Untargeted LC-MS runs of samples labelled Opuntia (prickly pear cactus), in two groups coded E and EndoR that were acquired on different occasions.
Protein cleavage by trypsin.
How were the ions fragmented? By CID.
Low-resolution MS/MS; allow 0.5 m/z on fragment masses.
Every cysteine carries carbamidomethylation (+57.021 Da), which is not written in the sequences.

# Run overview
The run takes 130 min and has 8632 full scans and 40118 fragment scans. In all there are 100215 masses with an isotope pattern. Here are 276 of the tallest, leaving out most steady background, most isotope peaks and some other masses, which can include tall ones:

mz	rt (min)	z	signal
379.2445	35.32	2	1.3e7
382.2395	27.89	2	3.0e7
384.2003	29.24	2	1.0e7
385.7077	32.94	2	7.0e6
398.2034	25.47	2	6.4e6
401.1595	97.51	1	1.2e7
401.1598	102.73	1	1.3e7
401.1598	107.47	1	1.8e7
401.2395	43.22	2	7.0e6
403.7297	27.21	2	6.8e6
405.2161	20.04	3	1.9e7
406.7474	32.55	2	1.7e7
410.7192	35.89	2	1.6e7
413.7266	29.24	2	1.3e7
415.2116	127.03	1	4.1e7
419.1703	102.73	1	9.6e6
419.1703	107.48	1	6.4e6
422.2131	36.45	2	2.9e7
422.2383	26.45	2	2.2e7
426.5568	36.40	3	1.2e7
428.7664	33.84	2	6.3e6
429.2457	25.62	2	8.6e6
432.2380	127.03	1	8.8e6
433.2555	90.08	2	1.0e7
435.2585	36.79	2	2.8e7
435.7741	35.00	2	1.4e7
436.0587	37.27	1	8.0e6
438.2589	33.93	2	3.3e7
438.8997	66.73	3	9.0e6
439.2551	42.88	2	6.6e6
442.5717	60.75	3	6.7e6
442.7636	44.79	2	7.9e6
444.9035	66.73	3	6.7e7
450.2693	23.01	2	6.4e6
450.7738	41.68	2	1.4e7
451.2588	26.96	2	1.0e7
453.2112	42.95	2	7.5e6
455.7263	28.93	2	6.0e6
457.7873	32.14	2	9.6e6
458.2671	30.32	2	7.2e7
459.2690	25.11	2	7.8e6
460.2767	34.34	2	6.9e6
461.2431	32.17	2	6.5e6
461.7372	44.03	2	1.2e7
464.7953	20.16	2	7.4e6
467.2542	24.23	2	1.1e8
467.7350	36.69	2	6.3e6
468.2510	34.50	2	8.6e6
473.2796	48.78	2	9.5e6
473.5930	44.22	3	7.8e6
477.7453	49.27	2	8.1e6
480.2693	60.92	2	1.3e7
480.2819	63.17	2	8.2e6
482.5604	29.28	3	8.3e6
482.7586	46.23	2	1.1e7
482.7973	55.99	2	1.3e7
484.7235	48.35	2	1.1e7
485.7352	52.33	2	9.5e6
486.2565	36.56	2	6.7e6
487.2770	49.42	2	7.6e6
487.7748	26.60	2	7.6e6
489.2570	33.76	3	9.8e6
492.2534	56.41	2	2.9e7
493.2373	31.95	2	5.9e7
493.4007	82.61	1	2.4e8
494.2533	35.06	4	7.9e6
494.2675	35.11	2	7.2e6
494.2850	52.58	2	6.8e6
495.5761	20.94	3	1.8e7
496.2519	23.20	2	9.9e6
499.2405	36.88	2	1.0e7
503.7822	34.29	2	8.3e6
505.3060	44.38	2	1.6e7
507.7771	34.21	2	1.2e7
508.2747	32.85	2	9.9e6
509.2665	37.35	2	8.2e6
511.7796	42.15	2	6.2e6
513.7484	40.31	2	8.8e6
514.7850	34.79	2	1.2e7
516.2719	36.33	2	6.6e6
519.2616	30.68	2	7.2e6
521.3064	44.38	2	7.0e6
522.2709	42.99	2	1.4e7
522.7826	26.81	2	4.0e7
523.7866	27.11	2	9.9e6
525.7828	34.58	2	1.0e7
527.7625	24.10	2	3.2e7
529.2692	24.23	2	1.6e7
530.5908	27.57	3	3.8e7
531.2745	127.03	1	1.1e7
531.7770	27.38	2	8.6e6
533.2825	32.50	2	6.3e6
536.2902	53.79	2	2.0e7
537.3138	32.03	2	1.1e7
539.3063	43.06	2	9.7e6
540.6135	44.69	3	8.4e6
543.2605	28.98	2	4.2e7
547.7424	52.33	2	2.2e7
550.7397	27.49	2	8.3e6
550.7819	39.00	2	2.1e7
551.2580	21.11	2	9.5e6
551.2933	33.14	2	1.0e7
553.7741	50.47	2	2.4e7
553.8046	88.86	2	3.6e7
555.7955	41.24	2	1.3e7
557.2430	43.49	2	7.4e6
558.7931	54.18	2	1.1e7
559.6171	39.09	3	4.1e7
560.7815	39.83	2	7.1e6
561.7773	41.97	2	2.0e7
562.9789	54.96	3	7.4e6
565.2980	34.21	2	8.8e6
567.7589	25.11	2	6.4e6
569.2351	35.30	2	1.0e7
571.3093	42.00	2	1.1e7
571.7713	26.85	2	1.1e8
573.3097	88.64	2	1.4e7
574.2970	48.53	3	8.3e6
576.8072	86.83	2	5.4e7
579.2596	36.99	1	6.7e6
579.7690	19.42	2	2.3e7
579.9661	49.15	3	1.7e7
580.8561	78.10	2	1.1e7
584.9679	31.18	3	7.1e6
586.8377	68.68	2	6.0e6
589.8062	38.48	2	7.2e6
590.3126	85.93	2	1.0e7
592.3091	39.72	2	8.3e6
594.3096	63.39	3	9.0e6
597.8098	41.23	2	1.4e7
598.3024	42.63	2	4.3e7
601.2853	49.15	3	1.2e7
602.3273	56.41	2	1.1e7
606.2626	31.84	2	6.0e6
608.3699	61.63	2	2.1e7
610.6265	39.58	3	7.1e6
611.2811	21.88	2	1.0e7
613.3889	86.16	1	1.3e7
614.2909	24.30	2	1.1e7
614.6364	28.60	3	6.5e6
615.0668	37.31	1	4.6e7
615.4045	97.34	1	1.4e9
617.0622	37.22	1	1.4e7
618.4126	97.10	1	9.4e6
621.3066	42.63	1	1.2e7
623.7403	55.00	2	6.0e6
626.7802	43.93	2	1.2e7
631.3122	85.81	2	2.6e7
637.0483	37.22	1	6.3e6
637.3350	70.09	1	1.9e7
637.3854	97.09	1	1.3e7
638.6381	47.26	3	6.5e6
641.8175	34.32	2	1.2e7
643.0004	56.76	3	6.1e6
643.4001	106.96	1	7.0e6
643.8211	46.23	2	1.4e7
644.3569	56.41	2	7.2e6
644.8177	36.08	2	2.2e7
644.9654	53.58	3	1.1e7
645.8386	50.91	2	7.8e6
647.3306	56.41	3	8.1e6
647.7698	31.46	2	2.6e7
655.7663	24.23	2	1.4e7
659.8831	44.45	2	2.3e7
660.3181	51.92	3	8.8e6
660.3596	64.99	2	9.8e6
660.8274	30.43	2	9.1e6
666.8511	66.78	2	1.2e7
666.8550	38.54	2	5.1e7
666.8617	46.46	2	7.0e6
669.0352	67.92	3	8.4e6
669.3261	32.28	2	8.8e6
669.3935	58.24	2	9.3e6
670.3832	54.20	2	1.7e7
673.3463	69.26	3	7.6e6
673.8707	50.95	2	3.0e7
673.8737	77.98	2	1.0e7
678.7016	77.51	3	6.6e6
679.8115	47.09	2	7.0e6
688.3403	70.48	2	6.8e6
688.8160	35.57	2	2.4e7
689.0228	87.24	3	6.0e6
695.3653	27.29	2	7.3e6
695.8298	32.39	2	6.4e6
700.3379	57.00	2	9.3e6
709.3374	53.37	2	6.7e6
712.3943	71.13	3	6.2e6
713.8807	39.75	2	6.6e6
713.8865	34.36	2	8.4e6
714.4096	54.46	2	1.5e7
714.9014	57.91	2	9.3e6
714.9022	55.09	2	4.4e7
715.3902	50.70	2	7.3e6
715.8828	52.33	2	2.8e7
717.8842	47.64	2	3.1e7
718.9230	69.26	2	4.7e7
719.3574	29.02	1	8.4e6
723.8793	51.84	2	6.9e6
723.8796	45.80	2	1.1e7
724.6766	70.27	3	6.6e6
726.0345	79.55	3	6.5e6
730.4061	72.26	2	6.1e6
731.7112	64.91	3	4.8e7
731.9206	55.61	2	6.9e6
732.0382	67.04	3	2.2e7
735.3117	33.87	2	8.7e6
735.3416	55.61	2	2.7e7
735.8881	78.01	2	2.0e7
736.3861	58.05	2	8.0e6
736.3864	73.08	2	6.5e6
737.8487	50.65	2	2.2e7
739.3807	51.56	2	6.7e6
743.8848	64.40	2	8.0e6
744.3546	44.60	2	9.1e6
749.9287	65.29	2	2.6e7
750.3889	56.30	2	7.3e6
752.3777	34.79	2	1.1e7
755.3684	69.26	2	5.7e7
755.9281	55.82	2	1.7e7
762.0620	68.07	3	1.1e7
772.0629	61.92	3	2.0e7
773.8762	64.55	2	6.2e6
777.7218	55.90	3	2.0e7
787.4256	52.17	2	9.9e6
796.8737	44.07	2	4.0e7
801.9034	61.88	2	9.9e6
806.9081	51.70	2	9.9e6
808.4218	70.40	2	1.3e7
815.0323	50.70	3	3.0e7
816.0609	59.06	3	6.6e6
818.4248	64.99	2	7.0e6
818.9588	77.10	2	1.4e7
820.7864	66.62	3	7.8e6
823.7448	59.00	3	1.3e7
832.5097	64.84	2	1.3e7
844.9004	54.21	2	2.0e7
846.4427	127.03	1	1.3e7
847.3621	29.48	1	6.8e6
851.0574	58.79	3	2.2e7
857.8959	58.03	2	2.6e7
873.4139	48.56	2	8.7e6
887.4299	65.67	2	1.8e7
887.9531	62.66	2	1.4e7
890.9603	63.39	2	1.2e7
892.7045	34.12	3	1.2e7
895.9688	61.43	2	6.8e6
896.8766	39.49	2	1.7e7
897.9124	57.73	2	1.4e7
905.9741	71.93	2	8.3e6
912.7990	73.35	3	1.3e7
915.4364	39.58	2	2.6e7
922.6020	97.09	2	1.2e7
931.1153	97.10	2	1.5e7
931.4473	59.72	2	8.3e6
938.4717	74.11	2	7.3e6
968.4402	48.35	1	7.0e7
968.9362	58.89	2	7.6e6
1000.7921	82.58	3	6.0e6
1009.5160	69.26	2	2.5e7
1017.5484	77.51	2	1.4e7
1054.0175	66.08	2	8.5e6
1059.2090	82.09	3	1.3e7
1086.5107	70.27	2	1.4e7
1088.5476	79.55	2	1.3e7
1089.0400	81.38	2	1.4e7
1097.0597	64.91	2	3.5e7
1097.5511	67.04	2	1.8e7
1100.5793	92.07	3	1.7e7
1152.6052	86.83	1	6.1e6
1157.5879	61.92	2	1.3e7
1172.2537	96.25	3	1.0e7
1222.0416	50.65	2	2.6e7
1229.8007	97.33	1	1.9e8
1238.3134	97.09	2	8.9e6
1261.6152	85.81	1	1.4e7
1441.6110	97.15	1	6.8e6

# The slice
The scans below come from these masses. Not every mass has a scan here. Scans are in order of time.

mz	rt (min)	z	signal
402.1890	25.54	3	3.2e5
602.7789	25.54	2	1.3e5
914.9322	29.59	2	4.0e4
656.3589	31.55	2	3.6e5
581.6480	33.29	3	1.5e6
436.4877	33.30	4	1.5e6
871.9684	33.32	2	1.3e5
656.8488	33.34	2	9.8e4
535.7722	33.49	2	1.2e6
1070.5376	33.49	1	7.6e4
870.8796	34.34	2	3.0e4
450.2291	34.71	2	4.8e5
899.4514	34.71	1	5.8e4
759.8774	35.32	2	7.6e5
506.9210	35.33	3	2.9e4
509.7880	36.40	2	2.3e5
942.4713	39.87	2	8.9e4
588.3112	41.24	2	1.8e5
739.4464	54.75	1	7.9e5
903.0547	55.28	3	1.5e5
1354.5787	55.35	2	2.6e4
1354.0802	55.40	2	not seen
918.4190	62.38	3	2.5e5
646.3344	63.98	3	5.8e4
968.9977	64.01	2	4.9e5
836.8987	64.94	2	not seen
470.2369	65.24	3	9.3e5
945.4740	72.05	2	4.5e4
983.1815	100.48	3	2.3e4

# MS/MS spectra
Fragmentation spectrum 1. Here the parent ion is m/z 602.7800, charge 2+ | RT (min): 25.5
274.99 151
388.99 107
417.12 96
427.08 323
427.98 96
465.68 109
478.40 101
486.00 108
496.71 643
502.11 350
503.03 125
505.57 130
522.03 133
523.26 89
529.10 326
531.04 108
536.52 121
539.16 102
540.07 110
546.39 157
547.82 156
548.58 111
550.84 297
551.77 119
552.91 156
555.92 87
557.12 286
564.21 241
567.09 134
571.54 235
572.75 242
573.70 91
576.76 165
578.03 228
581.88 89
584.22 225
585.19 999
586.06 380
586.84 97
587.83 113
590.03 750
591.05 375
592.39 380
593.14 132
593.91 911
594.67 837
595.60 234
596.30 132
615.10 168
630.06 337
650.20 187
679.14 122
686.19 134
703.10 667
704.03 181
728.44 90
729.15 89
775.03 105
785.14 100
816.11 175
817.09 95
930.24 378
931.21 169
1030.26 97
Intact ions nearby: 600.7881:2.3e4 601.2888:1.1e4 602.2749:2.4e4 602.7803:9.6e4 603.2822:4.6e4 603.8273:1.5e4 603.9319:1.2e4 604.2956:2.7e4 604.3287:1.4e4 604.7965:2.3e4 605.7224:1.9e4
Best candidate: NCNLLYHDR
Match confidence: 99%
Not ruled out: none close
Assigned peaks: 274.99 (b2) | 388.99 (b3) | 427.08 (y3) | 427.98 (y3 13C) | 465.68 (y7++) | 502.11 (b4) | 503.03 (b4 13C) | 590.03 (y4) | 591.05 (y4 13C) | 593.91 (prec-H2O++) | 615.10 (b5) | 703.10 (y5) | 704.03 (y5 13C) | 816.11 (y6) | 817.09 (y6 13C) | 930.24 (y7) | 931.21 (y7 13C) | 1030.26 (b8)

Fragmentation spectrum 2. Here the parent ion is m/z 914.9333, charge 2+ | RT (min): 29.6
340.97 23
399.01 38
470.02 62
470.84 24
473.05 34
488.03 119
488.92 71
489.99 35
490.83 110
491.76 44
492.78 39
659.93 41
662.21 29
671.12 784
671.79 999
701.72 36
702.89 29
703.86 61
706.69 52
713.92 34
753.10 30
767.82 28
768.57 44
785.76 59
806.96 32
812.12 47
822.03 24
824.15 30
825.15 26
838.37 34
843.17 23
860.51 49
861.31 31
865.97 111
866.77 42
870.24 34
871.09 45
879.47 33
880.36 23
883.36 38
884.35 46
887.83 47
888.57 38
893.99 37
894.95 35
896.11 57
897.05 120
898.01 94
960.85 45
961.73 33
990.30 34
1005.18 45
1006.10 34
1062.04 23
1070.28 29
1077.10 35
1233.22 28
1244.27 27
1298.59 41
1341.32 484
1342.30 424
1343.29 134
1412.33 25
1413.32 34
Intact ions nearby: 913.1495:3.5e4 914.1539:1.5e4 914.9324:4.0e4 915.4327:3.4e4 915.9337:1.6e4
Best candidate: unidentified

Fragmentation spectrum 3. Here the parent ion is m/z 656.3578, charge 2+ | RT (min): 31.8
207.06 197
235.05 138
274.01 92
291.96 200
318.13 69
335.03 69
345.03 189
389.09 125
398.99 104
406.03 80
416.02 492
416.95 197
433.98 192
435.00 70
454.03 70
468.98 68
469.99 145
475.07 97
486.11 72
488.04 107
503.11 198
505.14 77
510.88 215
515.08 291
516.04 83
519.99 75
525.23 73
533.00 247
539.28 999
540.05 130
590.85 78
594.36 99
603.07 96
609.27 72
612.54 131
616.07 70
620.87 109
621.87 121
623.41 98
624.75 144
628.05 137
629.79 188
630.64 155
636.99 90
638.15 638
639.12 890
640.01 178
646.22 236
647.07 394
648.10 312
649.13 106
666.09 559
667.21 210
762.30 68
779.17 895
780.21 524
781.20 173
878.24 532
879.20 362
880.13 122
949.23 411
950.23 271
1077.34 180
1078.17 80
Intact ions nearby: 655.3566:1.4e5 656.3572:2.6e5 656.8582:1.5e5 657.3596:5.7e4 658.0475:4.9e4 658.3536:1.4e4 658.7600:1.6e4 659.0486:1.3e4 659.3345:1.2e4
Best candidate: SFGAAVIYNNKK
Match confidence: 99%
Not ruled out: none close
Assigned peaks: 291.96 (b3) | 335.03 (a4) | 389.09 (y3) | 406.03 (a5) | 416.02 (b5-H2O) | 433.98 (b5) | 435.00 (b5 13C) | 475.07 (y8++) | 486.11 (y4-NH3) | 503.11 (y4) | 505.14 (a6) | 515.08 (b6-H2O) | 516.04 (b6-H2O 13C) | 533.00 (b6) | 539.28 (y10++) | 612.54 (y11++) | 628.05 (b7-H2O) | 646.22 (b7) | 647.07 (prec-H2O++) | 666.09 (y5) | 667.21 (y5 13C) | 762.30 (y6-NH3) | 779.17 (y6) | 780.21 (y6 13C) | 878.24 (y7) | 879.20 (y7 13C) | 949.23 (y8) | 950.23 (y8 13C) | 1077.34 (y10) | 1078.17 (y10 13C)

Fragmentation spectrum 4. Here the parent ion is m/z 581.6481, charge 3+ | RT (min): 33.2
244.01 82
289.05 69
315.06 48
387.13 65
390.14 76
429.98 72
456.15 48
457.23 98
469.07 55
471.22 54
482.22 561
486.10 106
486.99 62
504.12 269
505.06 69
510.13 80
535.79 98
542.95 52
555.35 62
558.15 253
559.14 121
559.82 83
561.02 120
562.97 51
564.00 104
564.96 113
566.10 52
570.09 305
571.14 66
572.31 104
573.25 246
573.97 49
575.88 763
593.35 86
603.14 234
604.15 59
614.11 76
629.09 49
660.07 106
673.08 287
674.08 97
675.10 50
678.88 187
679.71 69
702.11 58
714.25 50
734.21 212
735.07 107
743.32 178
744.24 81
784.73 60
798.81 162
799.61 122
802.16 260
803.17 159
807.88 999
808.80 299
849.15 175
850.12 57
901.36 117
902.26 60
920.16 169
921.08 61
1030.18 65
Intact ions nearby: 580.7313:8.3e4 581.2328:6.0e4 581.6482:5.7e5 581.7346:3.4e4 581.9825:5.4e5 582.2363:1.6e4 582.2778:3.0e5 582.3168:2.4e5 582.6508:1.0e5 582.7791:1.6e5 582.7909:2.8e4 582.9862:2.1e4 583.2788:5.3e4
Best candidate: KEEVKVEVEDGNVLR
Match confidence: 99%
Not ruled out: none close
Assigned peaks: 469.07 (b4-NH3) | 471.22 (b8++) | 486.10 (b4) | 535.79 (b9++) | 558.15 (y5) | 559.14 (y5 13C) | 564.96 (y10++) | 575.88 (prec-H2O+++) | 593.35 (b10++) | 614.11 (b5) | 629.09 (y11++) | 673.08 (y6) | 674.08 (y6 13C) | 678.88 (y12++ or b12++) | 743.32 (y13++) | 784.73 (b14++) | 802.16 (y7) | 803.17 (y7 13C) | 807.88 (y14++) | 901.36 (y8) | 902.26 (y8 13C) | 1030.18 (y9)

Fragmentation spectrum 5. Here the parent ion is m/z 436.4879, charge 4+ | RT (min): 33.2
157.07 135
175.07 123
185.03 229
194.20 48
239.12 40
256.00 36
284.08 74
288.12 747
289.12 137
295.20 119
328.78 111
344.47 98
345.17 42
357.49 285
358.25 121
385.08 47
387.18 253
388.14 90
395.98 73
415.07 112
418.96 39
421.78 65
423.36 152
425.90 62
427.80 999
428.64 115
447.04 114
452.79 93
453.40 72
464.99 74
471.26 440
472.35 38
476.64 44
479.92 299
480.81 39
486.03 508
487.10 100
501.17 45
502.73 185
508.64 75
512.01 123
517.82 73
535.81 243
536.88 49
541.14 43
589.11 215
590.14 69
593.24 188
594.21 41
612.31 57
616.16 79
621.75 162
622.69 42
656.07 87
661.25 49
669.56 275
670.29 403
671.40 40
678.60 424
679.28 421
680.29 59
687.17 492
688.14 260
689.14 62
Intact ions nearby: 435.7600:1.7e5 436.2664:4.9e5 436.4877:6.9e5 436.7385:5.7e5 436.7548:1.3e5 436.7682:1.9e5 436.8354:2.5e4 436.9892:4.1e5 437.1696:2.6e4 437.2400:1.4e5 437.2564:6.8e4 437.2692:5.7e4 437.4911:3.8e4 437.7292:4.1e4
Same neutral mass as scan 4, at another charge and at about the same time. Shared peaks include that scan's b8++, b9++ and b10++.
Best candidate: KEEVKVEVEDGNVLR
Match confidence: 99%
Not ruled out: none close
Assigned peaks: 157.07 (y1-H2O) | 175.07 (y1) | 288.12 (y2) | 357.49 (b9+++ or b6++) | 387.18 (y3) | 388.14 (y3 13C) | 421.78 (b7++) | 471.26 (b8++) | 486.03 (b13+++ or b4) | 501.17 (y4) | 535.81 (b9++) | 593.24 (b10++) | 621.75 (b11++) | 678.60 (b12++ or y12++)

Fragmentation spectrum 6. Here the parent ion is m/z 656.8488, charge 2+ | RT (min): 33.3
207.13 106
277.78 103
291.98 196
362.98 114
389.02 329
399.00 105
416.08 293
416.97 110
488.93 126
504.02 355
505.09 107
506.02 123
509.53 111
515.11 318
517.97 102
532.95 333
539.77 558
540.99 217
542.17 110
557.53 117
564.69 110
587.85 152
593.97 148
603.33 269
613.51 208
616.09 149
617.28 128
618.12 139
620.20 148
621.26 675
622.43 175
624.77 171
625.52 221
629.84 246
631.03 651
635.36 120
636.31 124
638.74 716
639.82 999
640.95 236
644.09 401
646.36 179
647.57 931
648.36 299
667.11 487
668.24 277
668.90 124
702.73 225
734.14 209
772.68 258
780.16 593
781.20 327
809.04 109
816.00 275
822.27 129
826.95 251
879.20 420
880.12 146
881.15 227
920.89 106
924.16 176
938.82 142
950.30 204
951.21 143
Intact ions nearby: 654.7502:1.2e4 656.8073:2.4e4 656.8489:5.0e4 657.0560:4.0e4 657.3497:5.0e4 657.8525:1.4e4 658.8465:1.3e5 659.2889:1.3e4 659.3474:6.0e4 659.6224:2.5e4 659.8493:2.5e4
Against scan 3, the neutral mass is about 0.98 Da heavier. Recurring here: that scan's b3, b6, y3 and y10++.
Best candidate: SFGAAVIYN[+0.9840]NKK
Match confidence: 90%
Not ruled out: SFGAAVIYNN[+0.9840]KK (5%)
These differ only in where the modification sits.
Assigned peaks (top candidate): 291.98 (b3) | 362.98 (b4) | 389.02 (y3) | 504.02 (y4) | 505.09 (y4 13C) | 532.95 (b6) | 539.77 (y10++) | 647.57 (prec-H2O++) | 667.11 (y5) | 668.24 (y5 13C) | 780.16 (y6) | 781.20 (y6 13C) | 879.20 (y7) | 880.12 (y7 13C) | 924.16 (b9) | 950.30 (y8) | 951.21 (y8 13C)

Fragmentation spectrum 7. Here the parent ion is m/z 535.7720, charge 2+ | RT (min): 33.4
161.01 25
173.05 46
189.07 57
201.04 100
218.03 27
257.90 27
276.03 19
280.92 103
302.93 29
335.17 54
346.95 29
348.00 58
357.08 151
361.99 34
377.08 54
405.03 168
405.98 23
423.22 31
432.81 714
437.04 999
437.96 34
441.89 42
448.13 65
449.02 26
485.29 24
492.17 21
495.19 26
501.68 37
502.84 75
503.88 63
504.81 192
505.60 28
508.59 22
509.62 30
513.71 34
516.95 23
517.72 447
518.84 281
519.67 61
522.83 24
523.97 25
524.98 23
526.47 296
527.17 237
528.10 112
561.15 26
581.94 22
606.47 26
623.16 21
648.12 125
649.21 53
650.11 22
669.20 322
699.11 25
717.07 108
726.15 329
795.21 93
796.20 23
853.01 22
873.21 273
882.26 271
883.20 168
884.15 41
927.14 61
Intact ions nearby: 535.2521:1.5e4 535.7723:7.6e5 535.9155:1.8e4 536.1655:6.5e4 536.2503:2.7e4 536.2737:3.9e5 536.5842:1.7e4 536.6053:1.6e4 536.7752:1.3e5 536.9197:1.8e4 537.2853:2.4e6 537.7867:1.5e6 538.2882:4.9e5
Best candidate: TSSFSLTEAK
Match confidence: 99%
Not ruled out: none close
Assigned peaks: 161.01 (a2) | 189.07 (b2) | 201.04 (y2-NH3) | 218.03 (y2) | 257.90 (b3-H2O) | 276.03 (b3) | 280.92 (y5++) | 346.95 (y3) | 405.03 (b4-H2O) | 405.98 (b4-H2O 13C) | 423.22 (b4) | 432.81 (y8-H2O++) | 448.13 (y4) | 449.02 (y4 13C) | 492.17 (b5-H2O) | 526.47 (prec-H2O++) | 561.15 (y5) | 623.16 (b6) | 648.12 (y6) | 649.21 (y6 13C) | 795.21 (y7) | 796.20 (y7 13C) | 882.26 (y8) | 883.20 (y8 13C)

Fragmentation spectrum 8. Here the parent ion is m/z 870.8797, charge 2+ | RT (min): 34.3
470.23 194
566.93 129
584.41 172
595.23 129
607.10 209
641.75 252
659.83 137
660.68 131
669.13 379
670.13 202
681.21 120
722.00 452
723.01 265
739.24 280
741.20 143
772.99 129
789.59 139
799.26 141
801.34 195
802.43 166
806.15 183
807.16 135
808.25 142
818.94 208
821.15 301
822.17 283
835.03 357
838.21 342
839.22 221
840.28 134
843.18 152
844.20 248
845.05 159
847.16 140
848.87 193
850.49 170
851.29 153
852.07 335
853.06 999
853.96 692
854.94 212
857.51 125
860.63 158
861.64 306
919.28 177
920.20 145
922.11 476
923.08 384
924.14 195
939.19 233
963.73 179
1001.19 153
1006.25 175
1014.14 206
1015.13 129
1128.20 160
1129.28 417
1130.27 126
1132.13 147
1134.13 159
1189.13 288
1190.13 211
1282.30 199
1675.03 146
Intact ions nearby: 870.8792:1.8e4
Best candidate: YTN[+0.9840]GDGPITVDSCGQR
Match confidence: 98%
Not ruled out: none close
Assigned peaks: 595.23 (y11++) | 607.10 (y5) | 681.21 (y13++) | 722.00 (y6) | 723.01 (y6 13C) | 818.94 (b8) | 821.15 (y7) | 861.64 (prec-H2O++) | 922.11 (y8) | 1001.19 (b10-H2O) | 1132.13 (y10) | 1134.13 (b11) | 1189.13 (y11) | 1190.13 (y11 13C)

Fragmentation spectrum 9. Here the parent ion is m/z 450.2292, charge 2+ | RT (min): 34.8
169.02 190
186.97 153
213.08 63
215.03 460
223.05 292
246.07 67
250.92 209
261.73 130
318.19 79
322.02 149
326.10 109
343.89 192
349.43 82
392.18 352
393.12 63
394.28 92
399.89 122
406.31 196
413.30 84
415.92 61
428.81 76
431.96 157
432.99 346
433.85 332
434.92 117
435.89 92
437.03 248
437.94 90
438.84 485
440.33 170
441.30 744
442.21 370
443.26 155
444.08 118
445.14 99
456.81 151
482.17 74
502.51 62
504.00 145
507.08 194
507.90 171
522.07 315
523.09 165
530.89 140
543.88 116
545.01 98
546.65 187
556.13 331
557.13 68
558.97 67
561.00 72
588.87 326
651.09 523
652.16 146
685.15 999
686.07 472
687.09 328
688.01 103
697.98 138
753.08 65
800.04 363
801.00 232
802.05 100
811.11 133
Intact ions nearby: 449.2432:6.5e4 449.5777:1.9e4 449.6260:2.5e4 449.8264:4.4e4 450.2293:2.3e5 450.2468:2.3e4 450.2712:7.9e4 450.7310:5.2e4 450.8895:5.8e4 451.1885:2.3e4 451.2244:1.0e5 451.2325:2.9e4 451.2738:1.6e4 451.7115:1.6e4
Best candidate: VDEYFVK
Match confidence: 98%
Not ruled out: none close
Assigned peaks: 186.97 (a2) | 215.03 (b2) | 246.07 (y2) | 326.10 (b3-H2O) | 343.89 (b3) | 441.30 (prec-H2O++) | 507.08 (b4) | 556.13 (y4) | 557.13 (y4 13C) | 685.15 (y5) | 686.07 (y5 13C) | 753.08 (b6) | 800.04 (y6) | 801.00 (y6 13C)

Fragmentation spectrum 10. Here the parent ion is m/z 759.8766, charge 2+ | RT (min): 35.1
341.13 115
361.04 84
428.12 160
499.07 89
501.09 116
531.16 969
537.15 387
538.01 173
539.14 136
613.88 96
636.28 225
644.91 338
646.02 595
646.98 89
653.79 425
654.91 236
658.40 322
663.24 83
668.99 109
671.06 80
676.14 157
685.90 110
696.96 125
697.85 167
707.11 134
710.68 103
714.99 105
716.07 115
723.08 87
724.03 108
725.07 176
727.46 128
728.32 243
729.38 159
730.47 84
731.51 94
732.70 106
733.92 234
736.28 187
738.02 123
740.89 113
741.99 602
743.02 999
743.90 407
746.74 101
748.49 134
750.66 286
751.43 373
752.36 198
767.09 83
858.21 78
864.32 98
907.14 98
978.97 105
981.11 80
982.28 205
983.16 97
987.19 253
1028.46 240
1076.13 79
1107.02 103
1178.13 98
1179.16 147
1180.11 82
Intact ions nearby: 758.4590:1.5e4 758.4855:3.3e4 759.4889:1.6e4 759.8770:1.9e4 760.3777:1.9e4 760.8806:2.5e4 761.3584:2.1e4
Best candidate: VLQAQDDLVNEM[+15.9949]K
Match confidence: 99%
Not ruled out: none close
Assigned peaks: 341.13 (b3) | 537.15 (y4) | 538.01 (y4 13C) | 636.28 (y5) | 653.79 (y11++) | 750.66 (prec-H2O++) | 864.32 (y7) | 982.28 (b9) | 983.16 (b9 13C)

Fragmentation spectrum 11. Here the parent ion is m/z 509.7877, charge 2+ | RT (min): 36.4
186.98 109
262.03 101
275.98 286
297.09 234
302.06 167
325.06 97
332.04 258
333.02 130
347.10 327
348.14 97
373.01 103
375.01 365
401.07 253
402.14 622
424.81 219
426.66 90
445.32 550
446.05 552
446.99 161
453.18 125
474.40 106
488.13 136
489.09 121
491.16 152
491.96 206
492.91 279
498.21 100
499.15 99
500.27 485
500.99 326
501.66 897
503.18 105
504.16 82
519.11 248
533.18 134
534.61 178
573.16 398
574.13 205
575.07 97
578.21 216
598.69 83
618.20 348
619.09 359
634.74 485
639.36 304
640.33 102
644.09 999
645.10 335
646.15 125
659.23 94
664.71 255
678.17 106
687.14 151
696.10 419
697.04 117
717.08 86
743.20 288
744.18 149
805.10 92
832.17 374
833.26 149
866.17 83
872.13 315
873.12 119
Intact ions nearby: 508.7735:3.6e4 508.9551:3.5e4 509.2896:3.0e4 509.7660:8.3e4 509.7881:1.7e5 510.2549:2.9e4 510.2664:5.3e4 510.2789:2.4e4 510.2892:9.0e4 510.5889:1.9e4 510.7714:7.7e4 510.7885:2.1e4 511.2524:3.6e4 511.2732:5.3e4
Best candidate: AGFVAQLNAK
Match confidence: 99%
Not ruled out: none close
Assigned peaks: 275.98 (b3) | 332.04 (y3) | 375.01 (b4) | 446.05 (b5) | 446.99 (b5 13C) | 500.99 (prec-H2O++) | 573.16 (y5) | 644.09 (y6) | 645.10 (y6 13C) | 687.14 (b7) | 743.20 (y7) | 744.18 (y7 13C)

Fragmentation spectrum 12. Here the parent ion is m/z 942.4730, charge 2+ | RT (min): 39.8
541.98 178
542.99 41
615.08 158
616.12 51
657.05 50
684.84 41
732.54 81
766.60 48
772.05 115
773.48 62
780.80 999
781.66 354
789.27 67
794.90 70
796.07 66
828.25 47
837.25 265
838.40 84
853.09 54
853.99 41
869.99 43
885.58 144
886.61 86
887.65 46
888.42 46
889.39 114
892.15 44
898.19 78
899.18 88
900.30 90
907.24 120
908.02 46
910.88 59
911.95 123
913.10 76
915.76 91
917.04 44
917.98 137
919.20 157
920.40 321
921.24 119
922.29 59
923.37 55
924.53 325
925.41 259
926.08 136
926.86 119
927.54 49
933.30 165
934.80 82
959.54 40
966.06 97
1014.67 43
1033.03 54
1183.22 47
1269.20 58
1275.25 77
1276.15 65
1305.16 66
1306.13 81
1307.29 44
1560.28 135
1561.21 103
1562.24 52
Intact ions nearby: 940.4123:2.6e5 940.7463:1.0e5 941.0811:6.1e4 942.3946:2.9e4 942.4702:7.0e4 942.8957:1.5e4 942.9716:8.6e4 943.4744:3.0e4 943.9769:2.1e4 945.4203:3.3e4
Best candidate: IPLPSAGSQDESSPVNSAK
Match confidence: 99%
Not ruled out: none close
Assigned peaks: 615.08 (y6) | 616.12 (y6 13C) | 772.05 (y8-NH3) | 780.80 (y16++) | 837.25 (y17++) | 885.58 (y18++) | 917.98 (y9) | 933.30 (prec-H2O++) | 966.06 (b10) | 1033.03 (y10) | 1269.20 (b13) | 1305.16 (y13) | 1560.28 (y16) | 1561.21 (y16 13C)

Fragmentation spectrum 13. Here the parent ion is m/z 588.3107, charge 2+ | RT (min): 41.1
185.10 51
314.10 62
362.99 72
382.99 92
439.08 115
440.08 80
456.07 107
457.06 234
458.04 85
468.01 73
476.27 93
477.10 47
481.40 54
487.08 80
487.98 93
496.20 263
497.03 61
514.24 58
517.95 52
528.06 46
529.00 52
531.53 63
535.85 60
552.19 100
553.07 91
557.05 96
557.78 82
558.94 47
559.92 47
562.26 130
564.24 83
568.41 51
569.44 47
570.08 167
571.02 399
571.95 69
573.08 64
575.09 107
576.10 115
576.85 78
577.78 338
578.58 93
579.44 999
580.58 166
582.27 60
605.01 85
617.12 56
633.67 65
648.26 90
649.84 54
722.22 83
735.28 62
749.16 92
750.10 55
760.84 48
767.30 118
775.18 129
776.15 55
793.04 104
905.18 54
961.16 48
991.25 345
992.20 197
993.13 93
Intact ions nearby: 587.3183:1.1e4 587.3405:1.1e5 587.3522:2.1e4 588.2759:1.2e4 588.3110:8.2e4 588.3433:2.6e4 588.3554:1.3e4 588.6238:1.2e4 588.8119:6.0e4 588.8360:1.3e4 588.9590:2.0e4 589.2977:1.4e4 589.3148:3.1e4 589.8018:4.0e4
Best candidate: ALSEGLELTDK
Match confidence: 99%
Not ruled out: none close
Assigned peaks: 185.10 (b2) | 362.99 (y3) | 382.99 (b4-H2O) | 476.27 (y4) | 496.20 (y9++) | 571.02 (b6) | 571.95 (b6 13C) | 579.44 (prec-H2O++) | 605.01 (y5) | 775.18 (y7) | 776.15 (y7 13C) | 991.25 (y9) | 992.20 (y9 13C)

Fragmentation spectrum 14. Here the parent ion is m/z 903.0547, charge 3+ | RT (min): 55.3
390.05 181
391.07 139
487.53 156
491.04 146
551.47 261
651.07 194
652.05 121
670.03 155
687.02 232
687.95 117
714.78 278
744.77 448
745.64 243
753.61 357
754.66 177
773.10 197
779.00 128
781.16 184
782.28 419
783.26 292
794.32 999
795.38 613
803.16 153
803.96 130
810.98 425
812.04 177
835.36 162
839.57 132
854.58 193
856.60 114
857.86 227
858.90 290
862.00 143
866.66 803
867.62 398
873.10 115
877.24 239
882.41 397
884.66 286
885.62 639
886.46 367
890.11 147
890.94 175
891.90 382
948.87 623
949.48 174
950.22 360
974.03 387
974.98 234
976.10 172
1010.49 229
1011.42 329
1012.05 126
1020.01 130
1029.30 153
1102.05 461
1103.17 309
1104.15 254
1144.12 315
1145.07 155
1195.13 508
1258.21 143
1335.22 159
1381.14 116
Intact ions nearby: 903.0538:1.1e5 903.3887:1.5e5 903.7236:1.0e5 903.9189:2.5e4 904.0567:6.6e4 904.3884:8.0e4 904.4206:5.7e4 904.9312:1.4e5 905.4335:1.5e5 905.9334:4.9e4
Best candidate: ALGGCNNPCTVFNTVQYCCTSQR
Match confidence: 90%
Not ruled out: none close
Assigned peaks: 390.05 (y3) | 487.53 (y7++) | 491.04 (y4) | 551.47 (y8++) | 651.07 (y5) | 670.03 (b7-NH3) | 687.02 (b7) | 687.95 (b7 13C) | 744.77 (b14-H2O++) | 753.61 (b14++) | 782.28 (y12++) | 794.32 (b15-H2O++) | 803.16 (b15++) | 810.98 (y6) | 812.04 (y6 13C) | 882.41 (y14++) | 948.87 (b17++) | 974.03 (y7) | 974.98 (y7 13C) | 1102.05 (y8) | 1103.17 (y8 13C) | 1144.12 (b11) | 1145.07 (b11 13C)

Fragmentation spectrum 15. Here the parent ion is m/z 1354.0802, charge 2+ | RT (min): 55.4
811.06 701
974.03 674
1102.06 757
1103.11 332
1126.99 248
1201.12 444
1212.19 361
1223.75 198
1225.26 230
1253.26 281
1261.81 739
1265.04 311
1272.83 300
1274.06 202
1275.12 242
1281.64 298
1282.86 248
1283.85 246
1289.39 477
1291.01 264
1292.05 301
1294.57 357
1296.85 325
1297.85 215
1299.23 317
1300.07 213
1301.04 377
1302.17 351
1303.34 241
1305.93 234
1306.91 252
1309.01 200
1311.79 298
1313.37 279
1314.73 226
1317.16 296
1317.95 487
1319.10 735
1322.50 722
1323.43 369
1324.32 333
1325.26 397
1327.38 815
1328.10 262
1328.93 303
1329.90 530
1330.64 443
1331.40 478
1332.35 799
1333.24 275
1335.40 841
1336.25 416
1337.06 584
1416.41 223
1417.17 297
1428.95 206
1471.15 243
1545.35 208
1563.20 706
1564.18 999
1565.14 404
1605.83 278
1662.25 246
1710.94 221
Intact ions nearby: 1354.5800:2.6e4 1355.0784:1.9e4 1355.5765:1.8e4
The same neutral mass as scan 14, at another charge and at about the same time. Recurring here: scan 14's y6, y7 and y8.
Best candidate: ALGGCNNPCTVFNTVQYCCTSQR
Match confidence: 90%
Not ruled out: none close
Assigned peaks: 811.06 (y6) | 974.03 (y7) | 1102.06 (y8) | 1103.11 (y8 13C) | 1201.12 (y9) | 1261.81 (y21++) | 1416.41 (y11) | 1545.35 (y12-H2O) | 1563.20 (y12) | 1662.25 (y13)

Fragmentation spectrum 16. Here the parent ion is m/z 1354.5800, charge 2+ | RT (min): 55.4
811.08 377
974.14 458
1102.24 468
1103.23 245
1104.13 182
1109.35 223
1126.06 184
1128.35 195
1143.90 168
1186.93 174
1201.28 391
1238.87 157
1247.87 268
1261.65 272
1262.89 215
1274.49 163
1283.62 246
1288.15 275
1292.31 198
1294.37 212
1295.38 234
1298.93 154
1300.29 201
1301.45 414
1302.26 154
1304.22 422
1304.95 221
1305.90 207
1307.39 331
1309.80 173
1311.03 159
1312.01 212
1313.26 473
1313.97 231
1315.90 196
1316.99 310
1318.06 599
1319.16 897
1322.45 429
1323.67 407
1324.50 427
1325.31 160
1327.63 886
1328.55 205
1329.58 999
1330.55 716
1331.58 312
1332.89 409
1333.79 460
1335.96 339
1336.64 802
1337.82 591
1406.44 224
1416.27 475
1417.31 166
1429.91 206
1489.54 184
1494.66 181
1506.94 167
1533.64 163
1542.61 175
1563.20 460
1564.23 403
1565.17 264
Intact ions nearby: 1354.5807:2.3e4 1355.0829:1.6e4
Best candidate: ALGGCNNPCTVFNTVQYCCTSQR isolated at M+1
Match confidence: 80%
Not ruled out: none close
Assigned peaks: 811.08 (y6) | 974.14 (y7) | 1102.24 (y8) | 1103.23 (y8 13C) | 1201.28 (y9) | 1416.27 (y11) | 1417.31 (y11 13C)

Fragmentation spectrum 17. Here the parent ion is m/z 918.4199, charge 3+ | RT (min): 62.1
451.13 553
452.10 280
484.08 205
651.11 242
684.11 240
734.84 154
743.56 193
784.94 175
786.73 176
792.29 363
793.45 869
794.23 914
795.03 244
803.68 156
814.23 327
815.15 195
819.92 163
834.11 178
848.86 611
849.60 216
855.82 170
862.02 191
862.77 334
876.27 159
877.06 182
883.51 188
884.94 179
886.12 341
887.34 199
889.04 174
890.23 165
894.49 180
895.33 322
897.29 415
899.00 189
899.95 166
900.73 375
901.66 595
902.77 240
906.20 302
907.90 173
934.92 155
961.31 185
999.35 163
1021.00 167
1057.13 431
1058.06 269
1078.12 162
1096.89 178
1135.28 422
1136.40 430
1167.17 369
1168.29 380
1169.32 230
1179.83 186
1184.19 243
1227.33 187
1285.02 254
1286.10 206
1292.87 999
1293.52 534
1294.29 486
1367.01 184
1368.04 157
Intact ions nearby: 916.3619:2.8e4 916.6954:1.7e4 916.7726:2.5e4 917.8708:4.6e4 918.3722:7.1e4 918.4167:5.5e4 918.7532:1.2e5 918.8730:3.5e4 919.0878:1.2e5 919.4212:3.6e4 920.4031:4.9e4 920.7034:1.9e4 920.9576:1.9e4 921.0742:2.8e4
Best candidate: unassigned

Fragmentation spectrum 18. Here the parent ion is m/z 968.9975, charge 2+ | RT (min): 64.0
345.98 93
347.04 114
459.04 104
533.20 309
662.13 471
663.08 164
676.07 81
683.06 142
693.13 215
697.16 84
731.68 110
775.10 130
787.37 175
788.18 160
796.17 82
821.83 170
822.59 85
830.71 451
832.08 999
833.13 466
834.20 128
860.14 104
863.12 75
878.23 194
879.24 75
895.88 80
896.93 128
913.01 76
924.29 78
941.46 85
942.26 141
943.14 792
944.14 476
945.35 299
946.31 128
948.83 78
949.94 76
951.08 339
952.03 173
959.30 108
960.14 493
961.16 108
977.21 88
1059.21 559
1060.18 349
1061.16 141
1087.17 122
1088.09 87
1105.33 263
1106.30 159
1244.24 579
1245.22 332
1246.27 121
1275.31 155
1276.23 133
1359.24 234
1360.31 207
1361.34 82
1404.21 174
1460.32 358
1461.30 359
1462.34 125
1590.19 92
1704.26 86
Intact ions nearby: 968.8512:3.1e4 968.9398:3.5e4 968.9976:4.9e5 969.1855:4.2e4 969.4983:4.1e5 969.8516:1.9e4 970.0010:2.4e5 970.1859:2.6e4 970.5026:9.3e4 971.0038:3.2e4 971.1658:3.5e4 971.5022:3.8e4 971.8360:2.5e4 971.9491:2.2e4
Best candidate: LYSITDGQVQGLEGELSK
Match confidence: 99%
Not ruled out: none close
Assigned peaks: 345.98 (b3-H2O) | 347.04 (y3) | 459.04 (b4-H2O or y4-NH3) | 533.20 (y5) | 662.13 (y6) | 663.08 (y6 13C) | 693.13 (b6) | 775.10 (y7) | 787.37 (y15++) | 830.71 (y16++) | 832.08 (y8) | 833.13 (y8 13C) | 860.14 (b8-H2O) | 878.23 (b8) | 879.24 (b8 13C) | 960.14 (y9) | 961.16 (y9 13C) | 977.21 (b9) | 1059.21 (y10) | 1060.18 (y10 13C) | 1087.17 (b10-H2O) | 1088.09 (b10-H2O 13C) | 1105.33 (b10) | 1106.30 (b10 13C) | 1244.24 (y12) | 1245.22 (y12 13C) | 1275.31 (b12) | 1276.23 (b12 13C) | 1359.24 (y13) | 1360.31 (y13 13C) | 1404.21 (b13) | 1460.32 (y14) | 1461.30 (b14) | 1462.34 (b14 13C)

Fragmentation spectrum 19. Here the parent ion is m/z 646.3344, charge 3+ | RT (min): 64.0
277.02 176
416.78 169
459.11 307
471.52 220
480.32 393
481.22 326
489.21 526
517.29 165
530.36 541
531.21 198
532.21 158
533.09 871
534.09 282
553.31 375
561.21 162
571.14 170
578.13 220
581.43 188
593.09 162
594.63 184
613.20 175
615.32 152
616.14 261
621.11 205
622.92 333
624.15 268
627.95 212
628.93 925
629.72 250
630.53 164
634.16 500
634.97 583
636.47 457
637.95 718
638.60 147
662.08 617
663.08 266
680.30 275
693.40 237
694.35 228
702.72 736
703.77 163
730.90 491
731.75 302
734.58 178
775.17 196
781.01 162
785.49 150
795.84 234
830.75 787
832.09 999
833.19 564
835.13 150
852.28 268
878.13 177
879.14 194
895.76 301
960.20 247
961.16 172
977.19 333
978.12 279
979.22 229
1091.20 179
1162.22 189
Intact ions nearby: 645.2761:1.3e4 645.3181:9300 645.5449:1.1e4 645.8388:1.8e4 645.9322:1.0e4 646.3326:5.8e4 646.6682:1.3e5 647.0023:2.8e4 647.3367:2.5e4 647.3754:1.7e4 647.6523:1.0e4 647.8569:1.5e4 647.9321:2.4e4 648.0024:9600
Same neutral mass as scan 18, at another charge and at about the same time. The peaks in common include that scan's b8, b9, y5, y6, y7, y8, y9 and y16++.
Best candidate: LYSITDGQVQGLEGELSK
Match confidence: 99%
Not ruled out: none close
Assigned peaks: 277.02 (b2) | 416.78 (y8++) | 480.32 (b9-H2O++ or y9++) | 489.21 (b9++) | 530.36 (y10++) | 533.09 (y5) | 534.09 (y5 13C) | 553.31 (b10++) | 578.13 (b5) | 581.43 (b11++) | 594.63 (y11++) | 622.92 (y12++) | 637.95 (b12++) | 662.08 (y6) | 663.08 (y6 13C) | 680.30 (y13++) | 702.72 (b13++) | 730.90 (y14++) | 775.17 (y7) | 795.84 (b15++) | 830.75 (y16++) | 832.09 (y8) | 833.19 (y8 13C) | 852.28 (b16++) | 878.13 (b8) | 895.76 (b17++) | 960.20 (y9) | 961.16 (y9 13C) | 977.19 (b9) | 1162.22 (b11)

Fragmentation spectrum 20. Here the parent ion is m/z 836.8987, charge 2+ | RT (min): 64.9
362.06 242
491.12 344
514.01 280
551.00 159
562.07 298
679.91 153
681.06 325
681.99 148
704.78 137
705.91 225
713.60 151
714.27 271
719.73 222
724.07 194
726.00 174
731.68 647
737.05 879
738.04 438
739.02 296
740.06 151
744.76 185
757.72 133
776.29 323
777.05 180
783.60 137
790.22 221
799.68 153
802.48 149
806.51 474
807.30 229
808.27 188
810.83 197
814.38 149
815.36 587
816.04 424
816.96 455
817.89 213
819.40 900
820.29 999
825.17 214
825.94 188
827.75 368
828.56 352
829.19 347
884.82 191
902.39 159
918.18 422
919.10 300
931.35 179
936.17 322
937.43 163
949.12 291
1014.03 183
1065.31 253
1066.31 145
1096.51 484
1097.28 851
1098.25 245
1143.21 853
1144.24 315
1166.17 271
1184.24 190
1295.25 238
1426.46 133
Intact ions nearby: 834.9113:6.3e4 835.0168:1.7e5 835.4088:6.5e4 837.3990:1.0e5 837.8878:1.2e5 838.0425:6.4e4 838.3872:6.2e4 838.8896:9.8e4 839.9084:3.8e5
Best candidate: GFTEGTMLVGEFAGEK
Match confidence: 40%
Not ruled out: none close
Assigned peaks: 551.00 (y5) | 679.91 (y6) | 705.91 (b7-H2O) | 724.07 (b7) | 737.05 (y7) | 738.04 (y7 13C) | 827.75 (prec-H2O++) | 918.18 (b9-H2O) | 919.10 (b9-H2O 13C) | 931.35 (y9-H2O) | 936.17 (b9) | 949.12 (y9)

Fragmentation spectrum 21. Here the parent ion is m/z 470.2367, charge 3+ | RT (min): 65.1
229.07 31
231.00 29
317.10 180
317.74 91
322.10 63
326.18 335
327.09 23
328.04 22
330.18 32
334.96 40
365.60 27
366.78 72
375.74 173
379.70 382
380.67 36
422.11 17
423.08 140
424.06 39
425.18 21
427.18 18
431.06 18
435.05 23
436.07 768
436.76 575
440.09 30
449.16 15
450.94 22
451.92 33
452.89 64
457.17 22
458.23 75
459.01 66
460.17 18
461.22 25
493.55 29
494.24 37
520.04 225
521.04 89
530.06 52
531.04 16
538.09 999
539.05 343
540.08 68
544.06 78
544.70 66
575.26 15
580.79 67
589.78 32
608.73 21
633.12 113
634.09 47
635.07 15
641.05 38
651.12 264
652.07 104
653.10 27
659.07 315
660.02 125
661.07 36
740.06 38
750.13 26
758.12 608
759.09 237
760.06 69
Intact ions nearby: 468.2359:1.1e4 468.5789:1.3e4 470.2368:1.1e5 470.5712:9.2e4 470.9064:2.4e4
Best candidate: TEEIADVLDTFR
Match confidence: 99%
Not ruled out: none close
Assigned peaks: 231.00 (b2) | 322.10 (y2) | 326.18 (y5++) | 375.74 (y6++) | 379.70 (b7++) | 423.08 (y3) | 436.07 (b8++) | 520.04 (y4-H2O) | 538.09 (y4) | 539.05 (y4 13C) | 633.12 (y5-H2O) | 651.12 (y5) | 652.07 (y5 13C) | 659.07 (b6) | 660.02 (b6 13C) | 758.12 (b7) | 759.09 (b7 13C)

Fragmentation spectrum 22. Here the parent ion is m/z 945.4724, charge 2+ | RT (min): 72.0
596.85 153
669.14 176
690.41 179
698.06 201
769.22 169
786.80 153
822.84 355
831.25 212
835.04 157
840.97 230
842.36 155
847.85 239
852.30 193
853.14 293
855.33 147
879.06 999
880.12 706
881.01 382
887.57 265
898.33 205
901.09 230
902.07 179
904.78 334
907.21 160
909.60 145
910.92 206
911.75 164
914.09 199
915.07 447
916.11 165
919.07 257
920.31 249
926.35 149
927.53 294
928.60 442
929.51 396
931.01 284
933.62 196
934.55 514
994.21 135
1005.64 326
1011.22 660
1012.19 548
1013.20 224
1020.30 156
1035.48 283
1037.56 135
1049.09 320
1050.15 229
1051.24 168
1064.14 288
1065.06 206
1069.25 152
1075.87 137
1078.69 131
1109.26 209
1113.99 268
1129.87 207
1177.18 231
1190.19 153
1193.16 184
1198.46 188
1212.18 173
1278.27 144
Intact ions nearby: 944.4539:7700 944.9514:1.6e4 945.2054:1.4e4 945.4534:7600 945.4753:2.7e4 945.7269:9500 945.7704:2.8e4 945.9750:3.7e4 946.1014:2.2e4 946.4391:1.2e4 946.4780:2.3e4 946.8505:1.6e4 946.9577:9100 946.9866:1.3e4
Best candidate: no confident match

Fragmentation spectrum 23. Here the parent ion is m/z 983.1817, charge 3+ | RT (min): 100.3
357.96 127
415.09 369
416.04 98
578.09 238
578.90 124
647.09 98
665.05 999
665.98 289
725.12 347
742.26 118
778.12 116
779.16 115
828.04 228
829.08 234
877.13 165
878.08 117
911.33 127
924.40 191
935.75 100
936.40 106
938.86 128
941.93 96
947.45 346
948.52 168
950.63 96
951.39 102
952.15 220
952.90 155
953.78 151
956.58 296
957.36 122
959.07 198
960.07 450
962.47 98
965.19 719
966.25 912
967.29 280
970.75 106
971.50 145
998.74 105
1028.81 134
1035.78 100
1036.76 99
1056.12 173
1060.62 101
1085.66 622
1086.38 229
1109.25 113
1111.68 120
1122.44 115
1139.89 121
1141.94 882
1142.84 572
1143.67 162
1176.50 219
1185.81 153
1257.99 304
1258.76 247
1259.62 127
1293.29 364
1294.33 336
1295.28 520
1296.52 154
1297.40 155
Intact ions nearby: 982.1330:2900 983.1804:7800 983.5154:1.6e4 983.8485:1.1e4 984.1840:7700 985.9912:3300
Best candidate: VPSWVGVPTSVALPFGAFEEVLSYGPNK
Match confidence: 90%
Not ruled out: none close
Assigned peaks: 357.96 (y3) | 415.09 (y4) | 416.04 (y4 13C) | 578.09 (y5) | 647.09 (y6-H2O or b13++) | 665.05 (y6) | 665.98 (y6 13C) | 725.12 (b7) | 778.12 (y7) | 828.04 (y15++) | 877.13 (y8) | 878.08 (y8 13C) | 962.47 (b19-H2O++) | 971.50 (b19++) | 1035.78 (b20++) | 1085.66 (b21++) | 1109.25 (b11) | 1141.94 (b22++) | 1176.50 (b23-H2O++) | 1257.99 (b24-H2O++) | 1293.29 (b13) | 1294.33 (b13 13C) | 1295.28 (b25++)

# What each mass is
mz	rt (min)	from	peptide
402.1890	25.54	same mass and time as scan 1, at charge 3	NCNLLYHDR
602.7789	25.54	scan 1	NCNLLYHDR
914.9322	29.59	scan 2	unknown
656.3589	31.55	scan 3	SFGAAVIYNNKK
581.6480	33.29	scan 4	KEEVKVEVEDGNVLR
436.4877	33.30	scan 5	KEEVKVEVEDGNVLR
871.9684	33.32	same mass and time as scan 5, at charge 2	KEEVKVEVEDGNVLR
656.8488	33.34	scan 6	SFGAAVIYN[+0.9840]NKK (site uncertain)
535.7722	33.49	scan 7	TSSFSLTEAK
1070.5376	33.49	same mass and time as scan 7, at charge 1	TSSFSLTEAK
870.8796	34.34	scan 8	YTN[+0.9840]GDGPITVDSCGQR
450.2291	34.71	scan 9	VDEYFVK
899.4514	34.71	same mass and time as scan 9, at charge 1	VDEYFVK
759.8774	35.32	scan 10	VLQAQDDLVNEM[+15.9949]K
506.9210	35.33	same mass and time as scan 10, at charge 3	VLQAQDDLVNEM[+15.9949]K
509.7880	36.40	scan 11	AGFVAQLNAK
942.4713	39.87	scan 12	IPLPSAGSQDESSPVNSAK
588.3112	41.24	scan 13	ALSEGLELTDK
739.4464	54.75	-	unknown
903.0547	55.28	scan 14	ALGGCNNPCTVFNTVQYCCTSQR
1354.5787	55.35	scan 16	ALGGCNNPCTVFNTVQYCCTSQR isolated at M+1 (uncertain)
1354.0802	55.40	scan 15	ALGGCNNPCTVFNTVQYCCTSQR
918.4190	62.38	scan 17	unknown
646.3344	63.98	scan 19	LYSITDGQVQGLEGELSK
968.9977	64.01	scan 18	LYSITDGQVQGLEGELSK
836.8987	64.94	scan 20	GFTEGTMLVGEFAGEK (only a guess)
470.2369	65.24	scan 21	TEEIADVLDTFR
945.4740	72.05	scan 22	unknown
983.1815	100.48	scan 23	VPSWVGVPTSVALPFGAFEEVLSYGPNK